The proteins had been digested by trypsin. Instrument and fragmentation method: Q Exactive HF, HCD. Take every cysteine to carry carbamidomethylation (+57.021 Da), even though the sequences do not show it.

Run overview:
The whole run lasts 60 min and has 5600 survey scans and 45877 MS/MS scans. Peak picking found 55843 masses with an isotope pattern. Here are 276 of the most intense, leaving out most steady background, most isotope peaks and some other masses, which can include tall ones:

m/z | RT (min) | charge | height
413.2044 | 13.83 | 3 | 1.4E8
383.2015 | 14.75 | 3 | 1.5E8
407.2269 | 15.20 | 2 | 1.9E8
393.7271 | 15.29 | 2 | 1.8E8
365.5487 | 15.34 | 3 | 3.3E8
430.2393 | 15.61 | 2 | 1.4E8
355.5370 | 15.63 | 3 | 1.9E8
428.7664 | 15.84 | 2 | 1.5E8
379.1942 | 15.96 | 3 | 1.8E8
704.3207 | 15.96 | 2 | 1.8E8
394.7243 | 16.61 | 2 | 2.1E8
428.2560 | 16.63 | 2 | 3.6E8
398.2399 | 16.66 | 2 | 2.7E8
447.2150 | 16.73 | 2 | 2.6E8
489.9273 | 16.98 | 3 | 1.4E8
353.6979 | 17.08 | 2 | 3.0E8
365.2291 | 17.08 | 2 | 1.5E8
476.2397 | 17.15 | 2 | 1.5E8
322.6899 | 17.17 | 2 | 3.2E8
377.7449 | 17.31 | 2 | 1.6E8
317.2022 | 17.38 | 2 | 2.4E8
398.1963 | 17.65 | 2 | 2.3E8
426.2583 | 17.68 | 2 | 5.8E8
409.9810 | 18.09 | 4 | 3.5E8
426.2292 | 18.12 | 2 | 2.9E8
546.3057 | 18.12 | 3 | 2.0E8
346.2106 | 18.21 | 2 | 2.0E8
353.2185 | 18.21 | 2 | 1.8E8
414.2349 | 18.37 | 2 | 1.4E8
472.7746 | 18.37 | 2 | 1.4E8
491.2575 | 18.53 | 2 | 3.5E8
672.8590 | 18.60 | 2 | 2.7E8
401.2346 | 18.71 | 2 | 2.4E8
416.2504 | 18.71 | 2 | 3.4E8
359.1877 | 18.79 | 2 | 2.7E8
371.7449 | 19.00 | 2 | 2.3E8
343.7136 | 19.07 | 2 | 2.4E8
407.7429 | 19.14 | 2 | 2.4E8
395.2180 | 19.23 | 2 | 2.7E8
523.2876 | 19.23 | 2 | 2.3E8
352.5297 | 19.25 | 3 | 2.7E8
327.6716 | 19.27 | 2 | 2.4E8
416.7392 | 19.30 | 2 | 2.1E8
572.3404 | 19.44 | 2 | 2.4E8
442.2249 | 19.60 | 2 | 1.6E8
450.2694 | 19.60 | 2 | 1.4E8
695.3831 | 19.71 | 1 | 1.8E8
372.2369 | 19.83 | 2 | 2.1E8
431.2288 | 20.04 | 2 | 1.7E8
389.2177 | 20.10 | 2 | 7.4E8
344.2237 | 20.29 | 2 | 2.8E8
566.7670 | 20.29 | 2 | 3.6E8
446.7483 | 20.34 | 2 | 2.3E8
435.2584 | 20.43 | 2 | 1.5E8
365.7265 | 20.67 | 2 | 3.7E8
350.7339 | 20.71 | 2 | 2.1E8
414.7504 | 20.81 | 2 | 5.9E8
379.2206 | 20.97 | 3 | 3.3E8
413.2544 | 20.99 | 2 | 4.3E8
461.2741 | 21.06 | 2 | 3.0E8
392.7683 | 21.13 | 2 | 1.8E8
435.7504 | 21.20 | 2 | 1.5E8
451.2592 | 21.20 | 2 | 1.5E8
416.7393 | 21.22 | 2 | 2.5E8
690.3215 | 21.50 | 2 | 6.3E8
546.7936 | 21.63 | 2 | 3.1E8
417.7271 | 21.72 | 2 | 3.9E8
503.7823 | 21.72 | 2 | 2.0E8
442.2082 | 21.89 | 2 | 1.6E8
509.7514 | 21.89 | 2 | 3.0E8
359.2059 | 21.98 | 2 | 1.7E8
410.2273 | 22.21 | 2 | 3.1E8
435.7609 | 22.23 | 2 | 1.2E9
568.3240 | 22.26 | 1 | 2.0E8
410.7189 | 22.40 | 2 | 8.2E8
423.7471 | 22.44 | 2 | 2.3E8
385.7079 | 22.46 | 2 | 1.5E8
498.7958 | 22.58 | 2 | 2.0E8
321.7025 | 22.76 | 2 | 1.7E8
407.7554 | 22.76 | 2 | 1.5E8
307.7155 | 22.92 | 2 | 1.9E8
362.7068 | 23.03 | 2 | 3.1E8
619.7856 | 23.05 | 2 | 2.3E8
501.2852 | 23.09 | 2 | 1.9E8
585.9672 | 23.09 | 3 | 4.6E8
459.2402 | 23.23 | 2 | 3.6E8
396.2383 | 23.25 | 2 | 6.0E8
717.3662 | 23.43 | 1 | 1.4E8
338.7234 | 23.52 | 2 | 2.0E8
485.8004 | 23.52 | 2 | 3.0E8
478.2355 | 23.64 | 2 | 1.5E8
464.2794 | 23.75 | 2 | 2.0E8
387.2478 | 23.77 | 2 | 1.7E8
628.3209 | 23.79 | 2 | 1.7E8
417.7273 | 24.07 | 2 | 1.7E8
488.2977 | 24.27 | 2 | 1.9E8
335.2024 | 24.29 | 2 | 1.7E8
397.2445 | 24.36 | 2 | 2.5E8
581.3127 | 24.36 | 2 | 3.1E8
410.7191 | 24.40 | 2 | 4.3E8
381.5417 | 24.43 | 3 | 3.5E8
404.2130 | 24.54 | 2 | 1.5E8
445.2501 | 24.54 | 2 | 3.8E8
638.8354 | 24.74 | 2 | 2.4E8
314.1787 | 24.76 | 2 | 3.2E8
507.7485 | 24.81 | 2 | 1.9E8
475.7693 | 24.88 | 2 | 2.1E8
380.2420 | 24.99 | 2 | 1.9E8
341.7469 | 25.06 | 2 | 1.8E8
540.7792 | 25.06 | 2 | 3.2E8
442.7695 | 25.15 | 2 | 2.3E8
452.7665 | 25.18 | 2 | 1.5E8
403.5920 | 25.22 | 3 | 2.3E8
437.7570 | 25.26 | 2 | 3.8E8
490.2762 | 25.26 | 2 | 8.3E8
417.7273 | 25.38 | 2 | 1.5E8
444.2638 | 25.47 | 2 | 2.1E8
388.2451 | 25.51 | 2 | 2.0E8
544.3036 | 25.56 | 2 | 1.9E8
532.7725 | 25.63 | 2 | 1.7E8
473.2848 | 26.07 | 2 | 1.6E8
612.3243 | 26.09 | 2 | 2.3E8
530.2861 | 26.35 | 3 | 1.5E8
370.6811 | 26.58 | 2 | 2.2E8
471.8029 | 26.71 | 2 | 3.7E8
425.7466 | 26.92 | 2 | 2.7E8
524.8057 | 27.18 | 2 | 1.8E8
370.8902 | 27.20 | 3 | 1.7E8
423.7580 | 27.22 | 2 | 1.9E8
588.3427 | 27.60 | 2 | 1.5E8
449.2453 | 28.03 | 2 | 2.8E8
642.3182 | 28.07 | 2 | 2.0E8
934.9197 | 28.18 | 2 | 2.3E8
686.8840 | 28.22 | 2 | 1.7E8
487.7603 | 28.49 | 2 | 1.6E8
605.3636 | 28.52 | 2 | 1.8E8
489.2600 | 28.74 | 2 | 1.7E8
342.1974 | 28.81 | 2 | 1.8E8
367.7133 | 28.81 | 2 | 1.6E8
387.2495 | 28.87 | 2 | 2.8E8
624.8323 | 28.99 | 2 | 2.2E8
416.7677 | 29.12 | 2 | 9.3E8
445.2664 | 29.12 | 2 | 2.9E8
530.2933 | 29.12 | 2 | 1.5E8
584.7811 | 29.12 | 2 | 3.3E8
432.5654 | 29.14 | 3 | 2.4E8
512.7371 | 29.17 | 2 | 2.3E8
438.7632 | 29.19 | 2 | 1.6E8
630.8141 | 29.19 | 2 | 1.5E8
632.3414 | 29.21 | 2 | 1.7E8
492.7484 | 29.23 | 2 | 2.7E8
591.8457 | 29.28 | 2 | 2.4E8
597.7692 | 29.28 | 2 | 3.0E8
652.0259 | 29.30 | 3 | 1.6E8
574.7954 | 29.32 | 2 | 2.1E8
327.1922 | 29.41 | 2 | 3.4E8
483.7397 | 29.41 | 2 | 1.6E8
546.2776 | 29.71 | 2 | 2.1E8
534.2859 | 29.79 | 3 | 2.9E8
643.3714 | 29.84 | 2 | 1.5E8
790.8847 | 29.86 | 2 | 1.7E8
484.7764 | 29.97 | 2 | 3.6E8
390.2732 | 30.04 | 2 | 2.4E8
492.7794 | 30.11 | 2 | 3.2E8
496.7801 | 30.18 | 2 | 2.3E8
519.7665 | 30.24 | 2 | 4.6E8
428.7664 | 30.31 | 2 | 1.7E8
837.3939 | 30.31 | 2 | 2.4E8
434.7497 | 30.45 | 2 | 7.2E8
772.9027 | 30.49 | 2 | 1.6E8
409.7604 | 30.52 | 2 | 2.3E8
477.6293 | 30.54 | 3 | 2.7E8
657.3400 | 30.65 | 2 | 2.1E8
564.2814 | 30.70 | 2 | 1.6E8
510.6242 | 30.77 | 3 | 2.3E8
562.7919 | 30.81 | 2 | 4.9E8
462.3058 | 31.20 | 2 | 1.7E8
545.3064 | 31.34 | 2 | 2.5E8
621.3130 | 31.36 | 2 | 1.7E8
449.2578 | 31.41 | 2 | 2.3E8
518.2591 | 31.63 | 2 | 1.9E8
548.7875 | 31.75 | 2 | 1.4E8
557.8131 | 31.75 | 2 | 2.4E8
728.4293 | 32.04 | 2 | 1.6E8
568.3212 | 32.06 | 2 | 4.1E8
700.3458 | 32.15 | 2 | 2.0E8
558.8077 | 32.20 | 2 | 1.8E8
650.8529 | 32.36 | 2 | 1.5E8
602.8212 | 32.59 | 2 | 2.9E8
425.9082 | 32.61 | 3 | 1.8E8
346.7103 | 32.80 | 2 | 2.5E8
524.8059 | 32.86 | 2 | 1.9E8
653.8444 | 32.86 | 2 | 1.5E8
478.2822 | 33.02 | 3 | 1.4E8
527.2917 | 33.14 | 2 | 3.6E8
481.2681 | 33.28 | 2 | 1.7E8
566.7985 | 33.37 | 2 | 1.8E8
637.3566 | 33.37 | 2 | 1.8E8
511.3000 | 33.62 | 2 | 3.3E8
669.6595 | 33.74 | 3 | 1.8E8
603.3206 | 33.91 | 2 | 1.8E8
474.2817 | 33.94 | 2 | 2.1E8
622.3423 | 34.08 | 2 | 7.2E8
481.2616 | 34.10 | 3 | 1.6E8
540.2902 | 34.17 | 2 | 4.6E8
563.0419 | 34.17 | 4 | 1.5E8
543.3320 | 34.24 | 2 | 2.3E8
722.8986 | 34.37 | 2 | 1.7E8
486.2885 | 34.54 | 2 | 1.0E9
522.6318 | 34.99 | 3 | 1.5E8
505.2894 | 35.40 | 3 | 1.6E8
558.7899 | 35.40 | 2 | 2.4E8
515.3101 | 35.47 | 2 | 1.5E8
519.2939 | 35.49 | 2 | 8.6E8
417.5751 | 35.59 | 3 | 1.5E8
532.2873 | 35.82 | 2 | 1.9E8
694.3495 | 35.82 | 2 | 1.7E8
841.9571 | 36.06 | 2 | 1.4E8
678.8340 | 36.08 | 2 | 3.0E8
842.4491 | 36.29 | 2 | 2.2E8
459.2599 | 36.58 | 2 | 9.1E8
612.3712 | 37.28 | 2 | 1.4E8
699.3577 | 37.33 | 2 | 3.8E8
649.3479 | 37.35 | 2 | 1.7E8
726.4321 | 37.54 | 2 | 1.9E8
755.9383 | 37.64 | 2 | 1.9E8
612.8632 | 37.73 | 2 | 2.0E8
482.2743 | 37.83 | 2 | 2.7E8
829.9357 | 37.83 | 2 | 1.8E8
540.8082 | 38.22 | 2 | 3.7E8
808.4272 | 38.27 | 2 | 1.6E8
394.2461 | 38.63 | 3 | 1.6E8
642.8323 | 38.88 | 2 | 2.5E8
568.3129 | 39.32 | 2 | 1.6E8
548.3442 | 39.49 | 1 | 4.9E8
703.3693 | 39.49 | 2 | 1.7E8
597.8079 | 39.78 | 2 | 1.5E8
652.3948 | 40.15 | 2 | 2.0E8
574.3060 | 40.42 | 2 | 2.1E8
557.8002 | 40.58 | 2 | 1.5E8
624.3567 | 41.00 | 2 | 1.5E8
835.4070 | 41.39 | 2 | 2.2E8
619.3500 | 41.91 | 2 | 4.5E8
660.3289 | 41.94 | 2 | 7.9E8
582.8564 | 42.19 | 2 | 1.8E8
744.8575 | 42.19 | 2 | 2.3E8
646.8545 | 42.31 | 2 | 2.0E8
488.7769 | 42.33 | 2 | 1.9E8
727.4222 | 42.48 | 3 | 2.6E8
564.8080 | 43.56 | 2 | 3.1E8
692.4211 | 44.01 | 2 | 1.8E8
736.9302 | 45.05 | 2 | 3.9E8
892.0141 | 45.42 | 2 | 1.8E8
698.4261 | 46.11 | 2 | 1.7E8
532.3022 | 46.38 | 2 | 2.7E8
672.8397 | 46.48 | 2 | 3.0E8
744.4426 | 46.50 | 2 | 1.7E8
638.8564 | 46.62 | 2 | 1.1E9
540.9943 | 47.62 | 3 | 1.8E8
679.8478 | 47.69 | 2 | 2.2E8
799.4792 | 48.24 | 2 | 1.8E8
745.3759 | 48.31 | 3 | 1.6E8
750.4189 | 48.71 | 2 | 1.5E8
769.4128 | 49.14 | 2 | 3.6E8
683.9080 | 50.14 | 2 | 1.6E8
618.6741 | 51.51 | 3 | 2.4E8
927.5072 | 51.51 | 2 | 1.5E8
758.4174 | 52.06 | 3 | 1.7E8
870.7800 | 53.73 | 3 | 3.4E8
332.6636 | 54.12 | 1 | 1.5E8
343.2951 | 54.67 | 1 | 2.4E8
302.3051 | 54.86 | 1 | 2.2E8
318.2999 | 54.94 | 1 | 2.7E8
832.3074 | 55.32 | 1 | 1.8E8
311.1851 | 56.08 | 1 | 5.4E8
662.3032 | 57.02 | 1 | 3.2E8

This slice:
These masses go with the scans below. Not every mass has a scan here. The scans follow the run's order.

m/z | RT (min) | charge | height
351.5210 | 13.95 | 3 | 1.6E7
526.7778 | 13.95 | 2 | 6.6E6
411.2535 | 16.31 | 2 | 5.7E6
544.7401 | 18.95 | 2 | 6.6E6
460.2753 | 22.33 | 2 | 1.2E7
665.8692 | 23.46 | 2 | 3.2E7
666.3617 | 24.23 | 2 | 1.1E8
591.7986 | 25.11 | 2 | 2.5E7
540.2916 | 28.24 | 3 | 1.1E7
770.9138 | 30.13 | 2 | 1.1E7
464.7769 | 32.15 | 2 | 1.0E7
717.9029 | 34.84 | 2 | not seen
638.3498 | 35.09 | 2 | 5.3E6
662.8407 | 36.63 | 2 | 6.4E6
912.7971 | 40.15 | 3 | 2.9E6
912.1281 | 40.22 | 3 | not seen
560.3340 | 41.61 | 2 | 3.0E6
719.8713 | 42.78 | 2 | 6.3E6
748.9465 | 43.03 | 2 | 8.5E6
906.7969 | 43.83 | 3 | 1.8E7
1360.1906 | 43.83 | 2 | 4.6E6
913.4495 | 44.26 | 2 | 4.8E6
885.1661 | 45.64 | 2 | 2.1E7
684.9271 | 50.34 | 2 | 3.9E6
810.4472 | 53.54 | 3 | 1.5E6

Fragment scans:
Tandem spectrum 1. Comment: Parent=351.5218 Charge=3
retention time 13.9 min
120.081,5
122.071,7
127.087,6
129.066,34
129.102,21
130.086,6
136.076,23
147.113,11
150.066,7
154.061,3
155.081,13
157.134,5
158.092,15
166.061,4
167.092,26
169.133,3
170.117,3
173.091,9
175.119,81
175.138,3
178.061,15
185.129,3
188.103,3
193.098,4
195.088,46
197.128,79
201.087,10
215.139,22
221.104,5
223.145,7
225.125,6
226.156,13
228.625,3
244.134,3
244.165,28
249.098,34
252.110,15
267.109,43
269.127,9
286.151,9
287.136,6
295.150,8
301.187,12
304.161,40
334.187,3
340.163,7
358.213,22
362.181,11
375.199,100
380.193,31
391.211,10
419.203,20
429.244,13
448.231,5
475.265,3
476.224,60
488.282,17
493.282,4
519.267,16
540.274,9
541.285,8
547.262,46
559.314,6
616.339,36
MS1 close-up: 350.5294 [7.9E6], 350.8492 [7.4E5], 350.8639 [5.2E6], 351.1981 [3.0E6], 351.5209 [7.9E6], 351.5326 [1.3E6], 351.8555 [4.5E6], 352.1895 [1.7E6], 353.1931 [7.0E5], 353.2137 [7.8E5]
Suggested sequence: EIGHGALAER [95%]; alternatively ELGHGALAER [5%]
Assignments (best match):
* 175.119 = y1
* 304.161 = y2
* 375.199 = y3
* 188.103 = y3²⁺
* 488.282 = y4
* 559.314 = y5
* 616.339 = y6
* 158.092 = y1-NH3
* 286.151 = y2-H2O
* 287.136 = y2-NH3
* 225.125 = b2-H2O
* 419.203 = b4-H2O
* 476.224 = b5-H2O
* 547.262 = b6-H2O
* 215.139 = a2
* 129.066 = internal GA
* 157.134 = internal AL-CO
* 167.092 = internal GH-CO
* 173.091 = internal AE-CO
* 185.129 = internal AL
* 195.088 = internal GH
* 201.087 = internal AE
* 252.110 = internal GHG

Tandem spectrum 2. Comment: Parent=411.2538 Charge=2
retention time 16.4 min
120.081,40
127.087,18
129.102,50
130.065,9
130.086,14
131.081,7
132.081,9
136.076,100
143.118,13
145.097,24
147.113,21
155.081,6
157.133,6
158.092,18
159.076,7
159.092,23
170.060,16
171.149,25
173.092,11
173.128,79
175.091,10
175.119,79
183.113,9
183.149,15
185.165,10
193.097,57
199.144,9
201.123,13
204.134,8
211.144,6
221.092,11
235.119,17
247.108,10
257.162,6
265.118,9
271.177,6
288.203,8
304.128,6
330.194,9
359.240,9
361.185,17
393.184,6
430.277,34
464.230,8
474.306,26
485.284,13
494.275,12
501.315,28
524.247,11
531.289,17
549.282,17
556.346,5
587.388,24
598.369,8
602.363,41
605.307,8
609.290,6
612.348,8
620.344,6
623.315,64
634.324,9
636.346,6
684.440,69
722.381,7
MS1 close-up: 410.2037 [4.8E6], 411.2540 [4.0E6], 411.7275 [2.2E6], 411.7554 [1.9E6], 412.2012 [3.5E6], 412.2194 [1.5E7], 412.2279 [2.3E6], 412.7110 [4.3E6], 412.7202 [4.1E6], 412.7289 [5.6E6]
Suggested sequence: HPLSIVR [80%]; alternatively something else [20%]
Assignments:
* 175.119 = y1
* 474.306 = y4
* 587.388 = y5
* 684.440 = y6
* 235.119 = b2
* 158.092 = y1-NH3
* 257.162 = y2-NH3
* 330.194 = b3-H2O

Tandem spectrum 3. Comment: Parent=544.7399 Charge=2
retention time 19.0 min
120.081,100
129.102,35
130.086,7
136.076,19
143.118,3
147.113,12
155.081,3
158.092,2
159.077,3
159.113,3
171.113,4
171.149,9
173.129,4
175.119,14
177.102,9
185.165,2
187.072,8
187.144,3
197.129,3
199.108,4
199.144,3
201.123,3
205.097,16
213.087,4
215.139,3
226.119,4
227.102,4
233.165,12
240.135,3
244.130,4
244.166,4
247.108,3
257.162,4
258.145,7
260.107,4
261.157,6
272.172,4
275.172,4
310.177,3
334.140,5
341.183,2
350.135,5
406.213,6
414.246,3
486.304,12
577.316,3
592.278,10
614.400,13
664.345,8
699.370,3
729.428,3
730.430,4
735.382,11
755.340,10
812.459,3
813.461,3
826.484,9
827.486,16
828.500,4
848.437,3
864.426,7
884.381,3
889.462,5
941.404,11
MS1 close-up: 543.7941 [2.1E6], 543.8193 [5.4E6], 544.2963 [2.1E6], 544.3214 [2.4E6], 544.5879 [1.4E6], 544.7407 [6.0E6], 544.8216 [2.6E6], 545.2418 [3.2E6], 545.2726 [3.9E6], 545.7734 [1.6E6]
Suggested sequence: FGEYGEMQK [99%]
Assignments:
* 147.113 = y1
* 275.172 = y2
* 406.213 = y3
* 592.278 = y5
* 755.340 = y6
* 884.381 = y7
* 941.404 = y8
* 205.097 = b2
* 334.140 = b3
* 129.102 = y1-H2O
* 130.086 = y1-NH3
* 257.162 = y2-H2O
* 258.145 = y2-NH3
* 177.102 = a2
* 159.077 = internal GE-CO
* 187.072 = internal GE
* 260.107 = internal MQ
* 350.135 = internal GEY
* 120.081 = imm F
* 136.076 = imm Y

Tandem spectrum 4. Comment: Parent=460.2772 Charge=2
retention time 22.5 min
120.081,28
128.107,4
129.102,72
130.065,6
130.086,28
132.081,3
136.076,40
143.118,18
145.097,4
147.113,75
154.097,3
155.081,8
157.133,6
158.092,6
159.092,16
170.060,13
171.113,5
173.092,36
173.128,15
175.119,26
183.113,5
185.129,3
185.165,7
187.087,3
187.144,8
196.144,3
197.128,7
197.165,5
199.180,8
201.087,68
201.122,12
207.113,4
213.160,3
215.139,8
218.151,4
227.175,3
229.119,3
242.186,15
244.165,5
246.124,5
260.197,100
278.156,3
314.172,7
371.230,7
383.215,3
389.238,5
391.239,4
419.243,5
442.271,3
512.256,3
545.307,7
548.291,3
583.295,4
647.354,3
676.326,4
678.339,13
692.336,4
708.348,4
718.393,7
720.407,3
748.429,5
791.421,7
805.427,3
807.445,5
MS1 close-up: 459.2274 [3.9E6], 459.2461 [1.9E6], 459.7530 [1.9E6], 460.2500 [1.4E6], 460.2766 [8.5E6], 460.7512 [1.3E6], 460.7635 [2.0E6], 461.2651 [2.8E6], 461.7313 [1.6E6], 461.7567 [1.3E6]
Suggested sequence: unassigned

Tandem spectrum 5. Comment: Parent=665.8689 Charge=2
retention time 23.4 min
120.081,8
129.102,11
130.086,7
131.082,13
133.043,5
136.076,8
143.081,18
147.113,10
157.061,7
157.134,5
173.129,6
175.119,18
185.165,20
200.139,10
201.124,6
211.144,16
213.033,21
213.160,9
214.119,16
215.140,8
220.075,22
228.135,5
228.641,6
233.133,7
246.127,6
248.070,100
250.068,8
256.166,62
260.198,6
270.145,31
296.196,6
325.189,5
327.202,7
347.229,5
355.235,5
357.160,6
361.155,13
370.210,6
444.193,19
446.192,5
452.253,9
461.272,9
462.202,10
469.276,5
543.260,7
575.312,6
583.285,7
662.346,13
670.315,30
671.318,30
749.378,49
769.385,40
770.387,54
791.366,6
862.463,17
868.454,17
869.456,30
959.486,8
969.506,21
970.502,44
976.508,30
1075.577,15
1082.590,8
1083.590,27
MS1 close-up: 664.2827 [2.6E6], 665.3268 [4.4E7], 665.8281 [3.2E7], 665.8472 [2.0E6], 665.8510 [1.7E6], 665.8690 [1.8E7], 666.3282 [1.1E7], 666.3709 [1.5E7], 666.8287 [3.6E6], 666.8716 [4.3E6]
Suggested sequence: AAIVNISSNGGSIK [99%]
Assignments:
* 147.113 = y1
* 260.198 = y2
* 347.229 = y3
* 461.272 = y5
* 575.312 = y6
* 662.346 = y7
* 749.378 = y8
* 862.463 = y9
* 976.508 = y10
* 1075.577 = y11
* 143.081 = b2
* 256.166 = b3
* 355.235 = b4
* 469.276 = b5
* 129.102 = y1-H2O
* 130.086 = y1-NH3
* 959.486 = y10-NH3
* 452.253 = b5-NH3
* 327.202 = internal IVN
Probably mixed in: SCLTVVSTSGYR, 2+, precursor 665.33. Ions: y1 175.119, b2 248.070, b3 361.155, b4 462.202, y5 583.285, y6 670.315, y7 769.385, y8 868.454, y9 969.506, y10 1082.590

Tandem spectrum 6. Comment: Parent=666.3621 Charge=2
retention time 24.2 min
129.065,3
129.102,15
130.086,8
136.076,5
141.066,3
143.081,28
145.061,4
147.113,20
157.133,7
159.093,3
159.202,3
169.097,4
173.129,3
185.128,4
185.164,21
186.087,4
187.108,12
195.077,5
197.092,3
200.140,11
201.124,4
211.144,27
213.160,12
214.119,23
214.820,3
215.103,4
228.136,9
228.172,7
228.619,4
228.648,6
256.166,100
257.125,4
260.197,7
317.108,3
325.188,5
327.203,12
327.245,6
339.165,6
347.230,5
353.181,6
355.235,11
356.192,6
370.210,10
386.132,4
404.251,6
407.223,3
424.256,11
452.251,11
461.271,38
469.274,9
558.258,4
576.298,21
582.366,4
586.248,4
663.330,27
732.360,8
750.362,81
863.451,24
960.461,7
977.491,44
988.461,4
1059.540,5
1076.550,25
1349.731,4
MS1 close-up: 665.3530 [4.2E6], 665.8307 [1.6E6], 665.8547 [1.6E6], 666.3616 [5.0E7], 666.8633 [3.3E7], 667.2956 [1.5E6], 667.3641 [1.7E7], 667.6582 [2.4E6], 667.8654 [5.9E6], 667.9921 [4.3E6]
Against scan 5, this peptide measures about 0.99 Da heavier. Recurring here: that scan's b2, b3, b4, b5, y1, y2, y3 and y5. Shifted by that mass: scan 5's y6 to 576.298, y7 to 663.330, y8 to 750.362, y9 to 863.451, y10 to 977.491.
Suggested sequence: AAIVNISSN(+0.98)GGSIK [99%]
Assignments:
* 147.113 = y1
* 260.197 = y2
* 347.230 = y3
* 404.251 = y4
* 461.271 = y5
* 576.298 = y6
* 663.330 = y7
* 750.362 = y8
* 863.451 = y9
* 977.491 = y10
* 1076.550 = y11
* 143.081 = b2
* 256.166 = b3
* 355.235 = b4
* 469.274 = b5
* 582.366 = b6
* 129.102 = y1-H2O
* 130.086 = y1-NH3
* 732.360 = y8-H2O
* 960.461 = y10-NH3
* 1059.540 = y11-NH3
* 452.251 = b5-NH3
* 228.172 = a3
* 145.061 = internal GS
* 157.133 = internal AI-CO
* 173.129 = internal IS-CO
* 185.128 = internal AI
* 185.164 = internal IV-CO
* 200.140 = internal NI-CO
* 201.124 = internal IS
* 213.160 = internal IV
* 214.119 = internal VN
* 228.136 = internal NI
* 317.108 = internal SN(+0.98)GG
* 327.203 = internal IVN

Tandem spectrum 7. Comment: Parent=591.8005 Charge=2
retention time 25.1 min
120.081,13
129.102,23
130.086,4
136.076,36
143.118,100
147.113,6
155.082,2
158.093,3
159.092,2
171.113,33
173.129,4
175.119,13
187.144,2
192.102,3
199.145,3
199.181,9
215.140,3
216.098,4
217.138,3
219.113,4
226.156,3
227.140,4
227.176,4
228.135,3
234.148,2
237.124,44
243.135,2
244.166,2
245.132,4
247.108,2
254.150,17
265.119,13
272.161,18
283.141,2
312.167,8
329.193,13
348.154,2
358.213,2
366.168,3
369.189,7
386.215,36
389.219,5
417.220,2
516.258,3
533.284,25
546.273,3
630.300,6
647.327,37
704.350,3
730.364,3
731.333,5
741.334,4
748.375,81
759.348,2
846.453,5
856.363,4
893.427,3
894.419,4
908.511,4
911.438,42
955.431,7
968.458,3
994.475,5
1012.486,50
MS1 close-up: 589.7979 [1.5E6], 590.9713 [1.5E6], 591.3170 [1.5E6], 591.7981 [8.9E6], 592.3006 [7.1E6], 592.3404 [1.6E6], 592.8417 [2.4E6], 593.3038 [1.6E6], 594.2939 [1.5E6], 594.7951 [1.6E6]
Suggested sequence: GITYTNFGPGR [99%]
Assignments:
* 175.119 = y1
* 329.193 = y3
* 386.215 = y4
* 533.284 = y5
* 647.327 = y6
* 748.375 = y7
* 911.438 = y8
* 1012.486 = y9
* 171.113 = b2
* 272.161 = b3
* 158.093 = y1-NH3
* 312.167 = y3-NH3
* 369.189 = y4-NH3
* 516.258 = y5-NH3
* 630.300 = y6-NH3
* 730.364 = y7-H2O
* 893.427 = y8-H2O
* 894.419 = y8-NH3
* 994.475 = y9-H2O
* 254.150 = b3-H2O
* 143.118 = a2
* 244.166 = a3
* 155.082 = internal GP
* 187.144 = internal IT-CO
* 215.140 = internal IT
* 216.098 = internal TN
* 237.124 = internal TY-CO
* 247.108 = internal TY-H2O
* 265.119 = internal TY
* 348.154 = internal TYT-H2O
* 366.168 = internal TYT
* 120.081 = imm F
* 136.076 = imm Y

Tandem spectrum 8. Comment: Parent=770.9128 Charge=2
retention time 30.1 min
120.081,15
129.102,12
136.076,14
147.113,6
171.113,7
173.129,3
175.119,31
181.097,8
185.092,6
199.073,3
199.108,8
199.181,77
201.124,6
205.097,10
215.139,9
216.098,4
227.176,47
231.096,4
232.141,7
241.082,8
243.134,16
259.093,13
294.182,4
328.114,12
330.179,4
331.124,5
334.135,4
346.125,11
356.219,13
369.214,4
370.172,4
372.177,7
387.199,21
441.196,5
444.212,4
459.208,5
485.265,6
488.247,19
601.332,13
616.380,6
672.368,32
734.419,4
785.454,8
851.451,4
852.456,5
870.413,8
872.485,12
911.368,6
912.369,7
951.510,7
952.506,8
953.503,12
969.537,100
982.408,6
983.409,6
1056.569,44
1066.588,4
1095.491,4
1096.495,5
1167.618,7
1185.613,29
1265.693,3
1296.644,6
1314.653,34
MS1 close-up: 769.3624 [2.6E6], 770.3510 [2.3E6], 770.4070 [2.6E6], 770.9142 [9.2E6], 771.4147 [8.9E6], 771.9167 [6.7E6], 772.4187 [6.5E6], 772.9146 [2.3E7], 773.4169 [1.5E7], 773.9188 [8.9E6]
Suggested sequence: LLEESPSIALTPDR [99%]
Assignments:
* 175.119 = y1
* 387.199 = y3
* 488.247 = y4
* 601.332 = y5
* 672.368 = y6
* 785.454 = y7
* 872.485 = y8
* 969.537 = y9
* 1056.569 = y10
* 1185.613 = y11
* 1314.653 = y12
* 227.176 = b2
* 356.219 = b3
* 485.265 = b4
* 370.172 = y3-NH3
* 952.506 = y9-NH3
* 1296.644 = y12-H2O
* 851.451 = b8-H2O
* 199.181 = a2
* 171.113 = internal TP-CO
* 173.129 = internal SI-CO
* 181.097 = internal TP-H2O
* 185.092 = internal SP
* 199.108 = internal TP
* 201.124 = internal SI
* 215.139 = internal LT
* 231.096 = internal EE-CO
* 241.082 = internal EE-H2O
* 243.134 = internal LE
* 259.093 = internal EE
* 328.114 = internal EES-H2O
* 346.125 = internal EES
* 369.214 = internal PSIA
* 372.177 = internal LEE
* 459.208 = internal LEES

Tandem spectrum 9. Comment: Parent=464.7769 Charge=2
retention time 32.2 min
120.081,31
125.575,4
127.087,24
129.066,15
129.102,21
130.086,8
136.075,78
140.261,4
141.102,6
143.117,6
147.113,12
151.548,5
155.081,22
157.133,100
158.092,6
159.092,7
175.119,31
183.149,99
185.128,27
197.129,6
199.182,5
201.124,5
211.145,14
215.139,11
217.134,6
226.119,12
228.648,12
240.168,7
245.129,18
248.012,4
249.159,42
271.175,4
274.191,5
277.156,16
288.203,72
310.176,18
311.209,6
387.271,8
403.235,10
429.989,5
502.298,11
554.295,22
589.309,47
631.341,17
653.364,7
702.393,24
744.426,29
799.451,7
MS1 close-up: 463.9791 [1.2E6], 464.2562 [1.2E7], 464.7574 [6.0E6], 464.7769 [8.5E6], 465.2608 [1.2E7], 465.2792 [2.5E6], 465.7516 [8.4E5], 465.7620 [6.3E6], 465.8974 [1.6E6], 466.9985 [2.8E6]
Suggested sequence: AILEDLVR [99%]
Assignments:
* 175.119 = y1
* 274.191 = y2
* 387.271 = y3
* 502.298 = y4
* 631.341 = y5
* 744.426 = y6
* 185.128 = b2
* 158.092 = y1-NH3
* 157.133 = a2

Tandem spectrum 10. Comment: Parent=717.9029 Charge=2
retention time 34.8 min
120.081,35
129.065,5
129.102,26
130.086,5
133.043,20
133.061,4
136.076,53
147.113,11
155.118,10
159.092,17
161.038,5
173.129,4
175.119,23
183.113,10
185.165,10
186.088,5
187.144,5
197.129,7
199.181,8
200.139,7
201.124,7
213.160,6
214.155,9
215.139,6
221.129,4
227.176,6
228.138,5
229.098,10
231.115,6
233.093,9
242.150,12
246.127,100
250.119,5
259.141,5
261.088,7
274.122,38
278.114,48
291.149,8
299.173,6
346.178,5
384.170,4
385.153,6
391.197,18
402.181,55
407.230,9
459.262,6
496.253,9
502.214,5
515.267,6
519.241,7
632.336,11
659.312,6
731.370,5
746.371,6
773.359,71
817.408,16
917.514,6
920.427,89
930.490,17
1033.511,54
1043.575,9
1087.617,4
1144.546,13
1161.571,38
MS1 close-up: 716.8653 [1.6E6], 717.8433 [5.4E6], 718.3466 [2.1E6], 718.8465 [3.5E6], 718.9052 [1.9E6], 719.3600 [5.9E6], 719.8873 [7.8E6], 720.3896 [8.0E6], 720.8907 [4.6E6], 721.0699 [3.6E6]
Suggested sequence: FTVGITLAPQPYK [40%]; alternatively something else [60%]
Assignments:
* 147.113 = y1
* 407.230 = y3
* 632.336 = y5
* 917.514 = y8
* 459.262 = y8²⁺
* 1087.617 = y10
* 129.102 = y1-H2O
* 130.086 = y1-NH3
* 231.115 = b2-H2O
* 221.129 = a2
* 120.081 = imm F
* 136.076 = imm Y
Probably mixed in: YNILLANIQEDK, 2+, precursor 717.38. Ions: b2 278.114, b3 391.197, y4 519.241, y6 746.371, y7 817.408, y8 930.490, y9 1043.575

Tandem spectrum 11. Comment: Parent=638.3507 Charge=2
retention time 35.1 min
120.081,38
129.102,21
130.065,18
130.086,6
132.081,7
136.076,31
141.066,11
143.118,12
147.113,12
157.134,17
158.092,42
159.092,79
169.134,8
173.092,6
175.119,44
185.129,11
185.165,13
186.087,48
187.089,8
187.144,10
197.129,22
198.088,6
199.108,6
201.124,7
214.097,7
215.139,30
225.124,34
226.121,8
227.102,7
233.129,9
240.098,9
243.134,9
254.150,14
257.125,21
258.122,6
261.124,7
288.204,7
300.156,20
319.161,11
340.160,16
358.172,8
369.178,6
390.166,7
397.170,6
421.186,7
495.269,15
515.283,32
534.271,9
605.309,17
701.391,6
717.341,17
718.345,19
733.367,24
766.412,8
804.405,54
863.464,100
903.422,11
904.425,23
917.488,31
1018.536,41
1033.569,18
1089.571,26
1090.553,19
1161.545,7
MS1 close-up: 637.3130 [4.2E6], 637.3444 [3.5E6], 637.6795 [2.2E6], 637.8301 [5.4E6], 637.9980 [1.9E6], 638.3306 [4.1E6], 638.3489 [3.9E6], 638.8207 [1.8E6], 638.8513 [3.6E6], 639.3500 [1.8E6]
Suggested sequence: NAAVLAQALMDR with an M+3 precursor [90%]
Assignments:
* 175.119 = y1
* 421.186 = y3
* 534.271 = y4
* 605.309 = y5
* 733.367 = y6
* 804.405 = y7
* 917.488 = y8
* 186.087 = b2
* 257.125 = b3
* 240.098 = b3-NH3
* 158.092 = a2
* 187.089 = b2 isotope

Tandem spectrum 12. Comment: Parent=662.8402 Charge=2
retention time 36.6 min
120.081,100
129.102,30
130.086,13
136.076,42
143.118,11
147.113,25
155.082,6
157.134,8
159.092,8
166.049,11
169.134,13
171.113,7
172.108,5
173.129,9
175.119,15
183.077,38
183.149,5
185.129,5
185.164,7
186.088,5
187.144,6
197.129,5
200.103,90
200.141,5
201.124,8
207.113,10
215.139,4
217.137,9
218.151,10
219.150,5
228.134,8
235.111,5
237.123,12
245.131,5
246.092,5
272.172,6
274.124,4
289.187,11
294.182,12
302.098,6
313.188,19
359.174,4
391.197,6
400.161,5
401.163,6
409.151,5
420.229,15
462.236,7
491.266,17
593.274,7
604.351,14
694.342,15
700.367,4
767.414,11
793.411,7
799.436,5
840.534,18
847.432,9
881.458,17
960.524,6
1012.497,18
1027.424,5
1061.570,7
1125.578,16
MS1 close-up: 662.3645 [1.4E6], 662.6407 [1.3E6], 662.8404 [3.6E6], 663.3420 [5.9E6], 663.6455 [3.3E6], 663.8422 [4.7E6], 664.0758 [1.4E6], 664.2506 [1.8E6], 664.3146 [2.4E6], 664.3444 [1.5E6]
Suggested sequence: AQLMNYLAMAAK [99%]
Assignments:
* 147.113 = y1
* 218.151 = y2
* 289.187 = y3
* 420.229 = y4
* 491.266 = y5
* 604.351 = y6
* 767.414 = y7
* 881.458 = y8
* 1012.497 = y9
* 1125.578 = y10
* 200.103 = b2
* 313.188 = b3
* 129.102 = y1-H2O
* 130.086 = y1-NH3
* 200.141 = y2-H2O
* 201.124 = y2-NH3
* 183.077 = b2-NH3
* 172.108 = a2
* 157.134 = internal LA-CO
* 185.129 = internal LA
* 217.137 = internal LM-CO
* 245.131 = internal LM
* 246.092 = internal MN
* 274.124 = internal AMA
* 359.174 = internal LMN
* 391.197 = internal NYL
* 462.236 = internal NYLA
* 136.076 = imm Y

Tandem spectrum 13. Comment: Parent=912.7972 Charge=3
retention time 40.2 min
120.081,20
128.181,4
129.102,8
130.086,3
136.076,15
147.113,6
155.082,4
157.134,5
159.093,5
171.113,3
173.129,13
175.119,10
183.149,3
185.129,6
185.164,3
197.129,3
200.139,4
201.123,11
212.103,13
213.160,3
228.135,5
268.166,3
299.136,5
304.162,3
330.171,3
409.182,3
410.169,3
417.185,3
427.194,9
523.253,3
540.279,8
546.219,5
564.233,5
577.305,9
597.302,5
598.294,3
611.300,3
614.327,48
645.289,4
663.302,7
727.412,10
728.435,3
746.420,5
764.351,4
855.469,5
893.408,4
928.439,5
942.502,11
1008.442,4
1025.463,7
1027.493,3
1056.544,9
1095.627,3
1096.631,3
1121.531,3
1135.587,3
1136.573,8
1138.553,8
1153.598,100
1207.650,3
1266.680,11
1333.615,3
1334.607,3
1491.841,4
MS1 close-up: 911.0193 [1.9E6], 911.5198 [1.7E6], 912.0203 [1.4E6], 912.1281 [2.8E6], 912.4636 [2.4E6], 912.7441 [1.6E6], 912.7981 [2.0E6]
Suggested sequence: SLESM(+15.99)VTFNLGSSVIPNSQIPNVER with an M+2 precursor [99%]
Assignments:
* 175.119 = y1
* 304.162 = y2
* 614.327 = y5
* 727.412 = y6
* 855.469 = y7
* 942.502 = y8
* 1056.544 = y9
* 1153.598 = y10
* 577.305 = y10²⁺
* 1266.680 = y11
* 201.123 = b2
* 564.233 = b5
* 663.302 = b6
* 764.351 = b7
* 1025.463 = b9
* 1138.553 = b10
* 597.302 = y5-NH3
* 1135.587 = y10-H2O
* 1136.573 = y10-NH3
* 546.219 = b5-H2O
* 645.289 = b6-H2O
* 893.408 = b8-H2O
* 1008.442 = b9-NH3
* 173.129 = a2
* 171.113 = internal LG
* 185.164 = internal VI-CO
* 200.139 = internal NL-CO
* 212.103 = internal PN
* 213.160 = internal VI
* 228.135 = internal NL
* 299.136 = internal PNS
* 427.194 = internal PNSQ
* 540.279 = internal PNSQI
* 120.081 = imm F

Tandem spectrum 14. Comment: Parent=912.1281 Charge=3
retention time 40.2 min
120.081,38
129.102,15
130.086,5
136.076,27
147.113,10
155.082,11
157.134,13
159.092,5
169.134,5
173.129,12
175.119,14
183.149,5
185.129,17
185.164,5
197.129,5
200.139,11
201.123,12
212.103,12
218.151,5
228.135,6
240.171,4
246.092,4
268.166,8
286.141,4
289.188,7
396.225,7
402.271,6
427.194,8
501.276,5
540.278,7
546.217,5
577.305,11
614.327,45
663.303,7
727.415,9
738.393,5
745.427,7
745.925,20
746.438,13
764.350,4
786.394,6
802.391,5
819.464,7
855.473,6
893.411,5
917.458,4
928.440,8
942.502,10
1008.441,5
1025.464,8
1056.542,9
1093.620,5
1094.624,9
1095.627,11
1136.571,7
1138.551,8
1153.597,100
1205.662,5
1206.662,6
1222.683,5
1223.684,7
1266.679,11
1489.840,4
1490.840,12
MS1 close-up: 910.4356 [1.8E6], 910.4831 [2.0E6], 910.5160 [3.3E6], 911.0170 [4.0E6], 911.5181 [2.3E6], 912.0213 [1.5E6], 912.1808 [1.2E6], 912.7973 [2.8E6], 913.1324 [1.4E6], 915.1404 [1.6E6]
Suggested sequence: SLESM(+15.99)VTFNLGSSVIPNSQIPNVER [99%]
Assignments:
* 175.119 = y1
* 614.327 = y5
* 727.415 = y6
* 855.473 = y7
* 942.502 = y8
* 1056.542 = y9
* 1153.597 = y10
* 577.305 = y10²⁺
* 1266.679 = y11
* 201.123 = b2
* 663.303 = b6
* 764.350 = b7
* 1025.464 = b9
* 1138.551 = b10
* 1136.571 = y10-NH3
* 546.217 = b5-H2O
* 893.411 = b8-H2O
* 1008.441 = b9-NH3
* 173.129 = a2
* 200.139 = internal NL-CO
* 212.103 = internal PN
* 228.135 = internal NL
* 427.194 = internal PNSQ
* 540.278 = internal PNSQI
* 120.081 = imm F

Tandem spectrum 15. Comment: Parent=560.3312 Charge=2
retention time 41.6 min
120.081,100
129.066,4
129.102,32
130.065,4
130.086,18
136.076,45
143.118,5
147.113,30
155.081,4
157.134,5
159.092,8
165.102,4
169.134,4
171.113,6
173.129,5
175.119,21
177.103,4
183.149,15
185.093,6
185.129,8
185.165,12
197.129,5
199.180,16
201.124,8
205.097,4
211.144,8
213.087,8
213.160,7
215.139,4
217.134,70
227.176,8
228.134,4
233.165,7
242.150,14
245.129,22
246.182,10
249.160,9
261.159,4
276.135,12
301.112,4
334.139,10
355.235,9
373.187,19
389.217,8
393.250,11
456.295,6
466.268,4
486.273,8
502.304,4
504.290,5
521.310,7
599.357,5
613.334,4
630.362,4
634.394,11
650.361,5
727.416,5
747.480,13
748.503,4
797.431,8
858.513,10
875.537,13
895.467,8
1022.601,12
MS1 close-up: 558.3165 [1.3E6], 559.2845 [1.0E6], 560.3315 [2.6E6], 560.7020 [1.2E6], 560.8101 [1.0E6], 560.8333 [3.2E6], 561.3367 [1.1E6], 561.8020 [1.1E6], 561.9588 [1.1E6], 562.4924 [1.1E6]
Suggested sequence: PFQLLQFVK [99%]
Assignments:
* 147.113 = y1
* 246.182 = y2
* 393.250 = y3
* 521.310 = y4
* 261.159 = y4²⁺
* 634.394 = y5
* 747.480 = y6
* 875.537 = y7
* 1022.601 = y8
* 245.129 = b2
* 373.187 = b3
* 486.273 = b4
* 599.357 = b5
* 727.416 = b6
* 129.102 = y1-H2O
* 130.086 = y1-NH3
* 858.513 = y7-NH3
* 217.134 = a2
* 199.180 = internal LL-CO
* 227.176 = internal LL
* 242.150 = internal QL
* 276.135 = internal FQ
* 355.235 = internal QLL
* 389.217 = internal FQL
* 502.304 = internal FQLL
* 120.081 = imm F

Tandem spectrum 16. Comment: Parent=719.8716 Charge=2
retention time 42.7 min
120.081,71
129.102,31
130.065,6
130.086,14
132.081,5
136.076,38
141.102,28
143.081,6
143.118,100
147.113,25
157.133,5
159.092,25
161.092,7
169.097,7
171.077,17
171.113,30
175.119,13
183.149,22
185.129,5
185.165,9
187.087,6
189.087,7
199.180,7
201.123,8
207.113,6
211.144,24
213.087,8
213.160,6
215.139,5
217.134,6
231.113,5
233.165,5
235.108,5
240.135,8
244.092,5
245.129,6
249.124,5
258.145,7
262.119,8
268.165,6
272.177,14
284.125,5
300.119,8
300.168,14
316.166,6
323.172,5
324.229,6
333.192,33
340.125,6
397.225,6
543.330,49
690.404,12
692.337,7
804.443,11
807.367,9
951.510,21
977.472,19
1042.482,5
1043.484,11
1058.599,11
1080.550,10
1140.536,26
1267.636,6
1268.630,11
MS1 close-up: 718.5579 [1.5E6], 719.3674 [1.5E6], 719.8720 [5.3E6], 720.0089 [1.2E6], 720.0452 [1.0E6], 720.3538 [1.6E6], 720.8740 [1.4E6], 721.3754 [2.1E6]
Suggested sequence: GISTEFNFPIWK [99%]
Assignments:
* 147.113 = y1
* 333.192 = y2
* 543.330 = y4
* 690.404 = y5
* 804.443 = y6
* 951.510 = y7
* 1080.550 = y8
* 1268.630 = y10
* 171.113 = b2
* 258.145 = b3
* 129.102 = y1-H2O
* 130.086 = y1-NH3
* 316.166 = y2-NH3
* 240.135 = b3-H2O
* 143.118 = a2
* 161.092 = internal ST-CO
* 171.077 = internal ST-H2O
* 183.149 = internal PI-CO
* 189.087 = internal ST
* 201.123 = internal IS
* 211.144 = internal PI
* 217.134 = internal FP-CO
* 245.129 = internal FP
* 262.119 = internal FN
* 272.177 = internal IW-CO
* 300.168 = internal IW
* 397.225 = internal PIW
* 120.081 = imm F
* 159.092 = imm W

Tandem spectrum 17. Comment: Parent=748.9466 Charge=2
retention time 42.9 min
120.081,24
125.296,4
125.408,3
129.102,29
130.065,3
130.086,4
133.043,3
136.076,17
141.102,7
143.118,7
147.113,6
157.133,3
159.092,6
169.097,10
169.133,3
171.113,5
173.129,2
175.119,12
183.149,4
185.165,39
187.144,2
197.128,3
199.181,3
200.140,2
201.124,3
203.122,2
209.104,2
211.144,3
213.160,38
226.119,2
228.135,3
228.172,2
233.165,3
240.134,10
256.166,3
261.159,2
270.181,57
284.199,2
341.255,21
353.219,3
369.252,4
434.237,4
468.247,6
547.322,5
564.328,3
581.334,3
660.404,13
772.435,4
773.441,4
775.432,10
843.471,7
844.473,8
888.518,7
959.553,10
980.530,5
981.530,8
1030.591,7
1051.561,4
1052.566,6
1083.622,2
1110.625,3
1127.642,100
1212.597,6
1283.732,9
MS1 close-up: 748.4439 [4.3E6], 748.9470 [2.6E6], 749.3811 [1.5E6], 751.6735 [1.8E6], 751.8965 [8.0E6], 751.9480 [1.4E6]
Suggested sequence: LVGVPAALDIITTGR with an M+1 precursor [99%]
Assignments:
* 175.119 = y1
* 434.237 = y4
* 547.322 = y5
* 660.404 = y6
* 775.432 = y7
* 888.518 = y8
* 959.553 = y9
* 1030.591 = y10
* 1127.642 = y11
* 564.328 = y11²⁺
* 1283.732 = y13
* 213.160 = b2
* 270.181 = b3
* 369.252 = b4
* 1110.625 = y11-NH3
* 185.165 = a2
* 341.255 = a4
* 141.102 = internal PA-CO
* 169.097 = internal PA
* 169.133 = internal VP-CO
* 197.128 = internal VP
* 240.134 = internal PAA
* 256.166 = internal VGV
* 353.219 = internal VGVP
* 468.247 = internal PAALD
* 581.334 = internal PAALDI

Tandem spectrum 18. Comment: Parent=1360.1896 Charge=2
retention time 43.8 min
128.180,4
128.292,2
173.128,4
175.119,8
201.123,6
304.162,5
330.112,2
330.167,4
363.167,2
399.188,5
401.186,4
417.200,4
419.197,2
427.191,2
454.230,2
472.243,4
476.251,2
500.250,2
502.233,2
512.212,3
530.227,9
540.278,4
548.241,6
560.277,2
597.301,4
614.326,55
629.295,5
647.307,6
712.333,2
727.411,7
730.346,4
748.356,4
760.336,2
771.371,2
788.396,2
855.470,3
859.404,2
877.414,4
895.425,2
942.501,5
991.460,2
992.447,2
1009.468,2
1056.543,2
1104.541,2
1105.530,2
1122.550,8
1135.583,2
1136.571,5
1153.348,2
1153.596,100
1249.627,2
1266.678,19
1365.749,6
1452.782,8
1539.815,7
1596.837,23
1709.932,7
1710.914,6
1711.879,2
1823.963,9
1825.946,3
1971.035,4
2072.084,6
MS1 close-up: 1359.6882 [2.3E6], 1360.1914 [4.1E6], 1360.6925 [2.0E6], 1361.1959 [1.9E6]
Suggested sequence: SLESMVTFNLGSSVIPNSQIPNVER with an M+1 precursor [99%]
Assignments:
* 175.119 = y1
* 304.162 = y2
* 614.326 = y5
* 727.411 = y6
* 855.470 = y7
* 942.501 = y8
* 1056.543 = y9
* 1153.596 = y10
* 1266.678 = y11
* 1365.749 = y12
* 1452.782 = y13
* 1539.815 = y14
* 1596.837 = y15
* 1709.932 = y16
* 1823.963 = y17
* 1971.035 = y18
* 2072.084 = y19
* 201.123 = b2
* 330.167 = b3
* 417.200 = b4
* 548.241 = b5
* 647.307 = b6
* 748.356 = b7
* 895.425 = b8
* 1009.468 = b9
* 1122.550 = b10
* 500.250 = y4-NH3
* 597.301 = y5-NH3
* 1135.583 = y10-H2O
* 1136.571 = y10-NH3
* 399.188 = b4-H2O
* 530.227 = b5-H2O
* 629.295 = b6-H2O
* 730.346 = b7-H2O
* 877.414 = b8-H2O
* 991.460 = b9-H2O
* 992.447 = b9-NH3
* 1104.541 = b10-H2O
* 1105.530 = b10-NH3
* 173.128 = a2
* 363.167 = internal TFN
* 419.197 = internal SMVT
* 427.191 = internal PNSQ
* 476.251 = internal TFNL
* 540.278 = internal PNSQI

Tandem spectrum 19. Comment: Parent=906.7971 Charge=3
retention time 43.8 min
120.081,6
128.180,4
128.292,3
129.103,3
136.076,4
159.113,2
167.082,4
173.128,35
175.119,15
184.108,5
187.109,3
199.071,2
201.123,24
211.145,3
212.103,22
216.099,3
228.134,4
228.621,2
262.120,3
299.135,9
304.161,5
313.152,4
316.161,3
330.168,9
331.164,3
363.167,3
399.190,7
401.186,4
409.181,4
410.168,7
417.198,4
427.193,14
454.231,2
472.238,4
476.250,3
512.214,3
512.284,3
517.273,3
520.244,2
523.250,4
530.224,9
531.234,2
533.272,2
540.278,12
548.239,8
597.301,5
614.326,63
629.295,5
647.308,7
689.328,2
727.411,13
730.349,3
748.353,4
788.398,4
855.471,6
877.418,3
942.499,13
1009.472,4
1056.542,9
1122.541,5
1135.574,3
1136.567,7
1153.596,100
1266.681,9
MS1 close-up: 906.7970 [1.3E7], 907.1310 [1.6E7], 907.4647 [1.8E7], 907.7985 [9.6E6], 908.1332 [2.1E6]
Compared with scan 14, the neutral mass is about 15.99 Da lighter. Shared peaks include that scan's y1, y5, y6, y7, y8, y9, y10 and y11. Shifted by that mass: that scan's b6 to 647.308, b7 to 748.353, b9 to 1009.472, b10 to 1122.541.
Suggested sequence: SLESMVTFNLGSSVIPNSQIPNVER [99%]
Assignments:
* 175.119 = y1
* 304.161 = y2
* 517.273 = y4
* 614.326 = y5
* 727.411 = y6
* 855.471 = y7
* 942.499 = y8
* 1056.542 = y9
* 1153.596 = y10
* 1266.681 = y11
* 201.123 = b2
* 330.168 = b3
* 417.198 = b4
* 548.239 = b5
* 647.308 = b6
* 748.353 = b7
* 1009.472 = b9
* 1122.541 = b10
* 597.301 = y5-NH3
* 1136.567 = y10-NH3
* 399.190 = b4-H2O
* 530.224 = b5-H2O
* 629.295 = b6-H2O
* 730.349 = b7-H2O
* 877.418 = b8-H2O
* 173.128 = a2
* 520.244 = a5
* 159.113 = internal SV-CO
* 184.108 = internal PN-CO
* 187.109 = internal SV
* 211.145 = internal IP
* 212.103 = internal PN
* 216.099 = internal SQ
* 228.134 = internal NL
* 262.120 = internal FN
* 299.135 = internal PNS
* 331.164 = internal GSSV
* 363.167 = internal TFN
* 427.193 = internal PNSQ
* 476.250 = internal TFNL
* 540.278 = internal PNSQI
* 120.081 = imm F

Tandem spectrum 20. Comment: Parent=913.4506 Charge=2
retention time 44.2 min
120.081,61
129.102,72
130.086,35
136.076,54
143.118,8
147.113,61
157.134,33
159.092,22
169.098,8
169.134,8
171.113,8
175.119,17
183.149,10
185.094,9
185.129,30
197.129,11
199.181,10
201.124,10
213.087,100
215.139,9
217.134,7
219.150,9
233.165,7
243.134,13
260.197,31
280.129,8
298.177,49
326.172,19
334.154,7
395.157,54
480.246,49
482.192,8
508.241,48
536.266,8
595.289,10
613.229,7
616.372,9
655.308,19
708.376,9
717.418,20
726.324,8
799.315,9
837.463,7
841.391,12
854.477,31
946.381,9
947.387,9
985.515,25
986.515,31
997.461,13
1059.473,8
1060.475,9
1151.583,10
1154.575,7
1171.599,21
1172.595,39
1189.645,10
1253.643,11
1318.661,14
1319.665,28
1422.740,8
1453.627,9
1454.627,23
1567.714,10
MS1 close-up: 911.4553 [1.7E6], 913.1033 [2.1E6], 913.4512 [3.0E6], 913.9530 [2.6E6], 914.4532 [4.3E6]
Suggested sequence: no peptide assigned

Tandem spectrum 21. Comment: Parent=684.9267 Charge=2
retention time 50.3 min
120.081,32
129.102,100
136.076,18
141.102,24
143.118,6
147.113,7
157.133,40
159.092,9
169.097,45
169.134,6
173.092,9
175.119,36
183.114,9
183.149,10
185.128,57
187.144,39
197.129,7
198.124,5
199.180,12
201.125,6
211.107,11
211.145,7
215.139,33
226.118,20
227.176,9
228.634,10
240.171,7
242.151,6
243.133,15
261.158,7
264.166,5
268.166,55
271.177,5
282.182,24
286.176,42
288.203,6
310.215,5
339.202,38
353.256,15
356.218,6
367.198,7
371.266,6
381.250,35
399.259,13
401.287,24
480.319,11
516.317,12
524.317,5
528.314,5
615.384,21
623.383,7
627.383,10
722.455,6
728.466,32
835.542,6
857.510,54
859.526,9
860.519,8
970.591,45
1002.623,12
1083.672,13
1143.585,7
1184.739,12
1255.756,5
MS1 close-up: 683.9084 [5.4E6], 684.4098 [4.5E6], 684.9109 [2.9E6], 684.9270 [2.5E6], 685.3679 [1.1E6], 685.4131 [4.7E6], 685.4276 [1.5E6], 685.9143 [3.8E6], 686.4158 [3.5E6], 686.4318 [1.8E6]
Suggested sequence: IATLLELVDIIR [99%]
Assignments:
* 175.119 = y1
* 288.203 = y2
* 401.287 = y3
* 516.317 = y4
* 615.384 = y5
* 728.466 = y6
* 857.510 = y7
* 970.591 = y8
* 1083.672 = y9
* 1255.756 = y11
* 185.128 = b2
* 286.176 = b3
* 399.259 = b4
* 271.177 = y2-NH3
* 268.166 = b3-H2O
* 381.250 = b4-H2O
* 623.383 = b6-H2O
* 157.133 = a2
* 371.266 = a4
* 173.092 = internal AT
* 187.144 = internal TL-CO
* 197.129 = internal TL-H2O
* 199.180 = internal LL-CO
* 215.139 = internal TL
* 227.176 = internal LL
* 243.133 = internal LE
* 356.218 = internal LLE

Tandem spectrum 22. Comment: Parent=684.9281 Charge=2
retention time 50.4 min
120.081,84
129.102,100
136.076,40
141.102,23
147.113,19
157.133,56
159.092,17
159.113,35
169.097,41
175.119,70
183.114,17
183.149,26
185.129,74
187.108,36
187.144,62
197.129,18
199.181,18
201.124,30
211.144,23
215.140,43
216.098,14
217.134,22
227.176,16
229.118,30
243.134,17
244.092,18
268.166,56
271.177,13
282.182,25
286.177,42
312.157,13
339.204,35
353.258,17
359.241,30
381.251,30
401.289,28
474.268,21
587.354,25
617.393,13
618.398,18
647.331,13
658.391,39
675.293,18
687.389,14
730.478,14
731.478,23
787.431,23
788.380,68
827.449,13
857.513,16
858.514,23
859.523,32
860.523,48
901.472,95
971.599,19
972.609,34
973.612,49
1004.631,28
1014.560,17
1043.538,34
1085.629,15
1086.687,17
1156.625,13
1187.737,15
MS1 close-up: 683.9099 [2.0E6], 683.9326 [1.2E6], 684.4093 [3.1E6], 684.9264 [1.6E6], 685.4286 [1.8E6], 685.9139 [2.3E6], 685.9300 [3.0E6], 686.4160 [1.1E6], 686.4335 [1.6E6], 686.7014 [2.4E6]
Same precursor as scan 21 and at about the same time. The peaks in common include scan 21's b2, b3, y1, y3 and y7.
Suggested sequence: IATLLELVDIIR [90%]
Assignments:
* 175.119 = y1
* 401.289 = y3
* 857.513 = y7
* 185.129 = b2
* 286.177 = b3
* 271.177 = y2-NH3
* 268.166 = b3-H2O
* 381.251 = b4-H2O
* 157.133 = a2

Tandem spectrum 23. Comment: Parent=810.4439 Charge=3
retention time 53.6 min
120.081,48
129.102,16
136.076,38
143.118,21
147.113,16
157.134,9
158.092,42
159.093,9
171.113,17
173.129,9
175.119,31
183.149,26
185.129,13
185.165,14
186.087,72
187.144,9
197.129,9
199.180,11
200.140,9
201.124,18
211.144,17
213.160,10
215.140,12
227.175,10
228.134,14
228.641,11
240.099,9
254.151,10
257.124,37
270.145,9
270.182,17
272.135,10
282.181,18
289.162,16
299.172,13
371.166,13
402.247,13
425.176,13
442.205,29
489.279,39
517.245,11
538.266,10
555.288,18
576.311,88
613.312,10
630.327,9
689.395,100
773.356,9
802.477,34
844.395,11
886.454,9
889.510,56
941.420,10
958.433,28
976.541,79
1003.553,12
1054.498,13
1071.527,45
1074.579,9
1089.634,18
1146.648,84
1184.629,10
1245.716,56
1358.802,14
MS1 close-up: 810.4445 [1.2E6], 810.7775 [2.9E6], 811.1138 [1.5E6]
Suggested sequence: NAANALSMANLIVGLSSILSSLNR [99%]
Assignments:
* 175.119 = y1
* 289.162 = y2
* 402.247 = y3
* 489.279 = y4
* 576.311 = y5
* 689.395 = y6
* 802.477 = y7
* 889.510 = y8
* 976.541 = y9
* 1089.634 = y10
* 1146.648 = y11
* 1245.716 = y12
* 1358.802 = y13
* 186.087 = b2
* 257.124 = b3
* 371.166 = b4
* 442.205 = b5
* 555.288 = b6
* 773.356 = b8
* 844.395 = b9
* 958.433 = b10
* 1071.527 = b11
* 272.135 = y2-NH3
* 240.099 = b3-NH3
* 425.176 = b5-NH3
* 538.266 = b6-NH3
* 941.420 = b10-NH3
* 1054.498 = b11-NH3
* 158.092 = a2
* 143.118 = internal GL-CO
* 157.134 = internal AL-CO
* 171.113 = internal GL
* 173.129 = internal LS-CO
* 185.129 = internal AL
* 185.165 = internal IV-CO
* 199.180 = internal LI-CO
* 200.140 = internal NL-CO
* 201.124 = internal LS
* 213.160 = internal IV
* 227.175 = internal LI
* 228.134 = internal NL
* 270.182 = internal IVG
* 299.172 = internal NAL

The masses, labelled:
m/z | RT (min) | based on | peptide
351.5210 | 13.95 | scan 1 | EIGHGALAER
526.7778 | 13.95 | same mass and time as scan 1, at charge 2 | EIGHGALAER
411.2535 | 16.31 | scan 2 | HPLSIVR (uncertain)
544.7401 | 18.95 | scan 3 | FGEYGEMQK
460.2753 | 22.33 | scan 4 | unlabelled
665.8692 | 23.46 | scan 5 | AAIVNISSNGGSIK
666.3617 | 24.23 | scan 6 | AAIVNISSN(+0.98)GGSIK
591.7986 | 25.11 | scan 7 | GITYTNFGPGR
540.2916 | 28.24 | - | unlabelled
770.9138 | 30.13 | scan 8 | LLEESPSIALTPDR
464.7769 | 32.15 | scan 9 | AILEDLVR
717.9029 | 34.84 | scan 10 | FTVGITLAPQPYK (only a guess)
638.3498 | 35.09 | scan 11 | NAAVLAQALMDR with an M+3 precursor
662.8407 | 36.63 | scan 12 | AQLMNYLAMAAK
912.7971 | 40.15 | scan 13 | SLESM(+15.99)VTFNLGSSVIPNSQIPNVER with an M+2 precursor
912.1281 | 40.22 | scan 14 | SLESM(+15.99)VTFNLGSSVIPNSQIPNVER
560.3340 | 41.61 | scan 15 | PFQLLQFVK
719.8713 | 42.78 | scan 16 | GISTEFNFPIWK
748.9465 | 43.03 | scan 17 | LVGVPAALDIITTGR with an M+1 precursor
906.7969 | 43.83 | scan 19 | SLESMVTFNLGSSVIPNSQIPNVER
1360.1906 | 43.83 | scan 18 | SLESMVTFNLGSSVIPNSQIPNVER with an M+1 precursor
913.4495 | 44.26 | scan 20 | unlabelled
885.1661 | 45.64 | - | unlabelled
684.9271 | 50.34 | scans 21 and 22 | IATLLELVDIIR
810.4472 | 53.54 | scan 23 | NAANALSMANLIVGLSSILSSLNR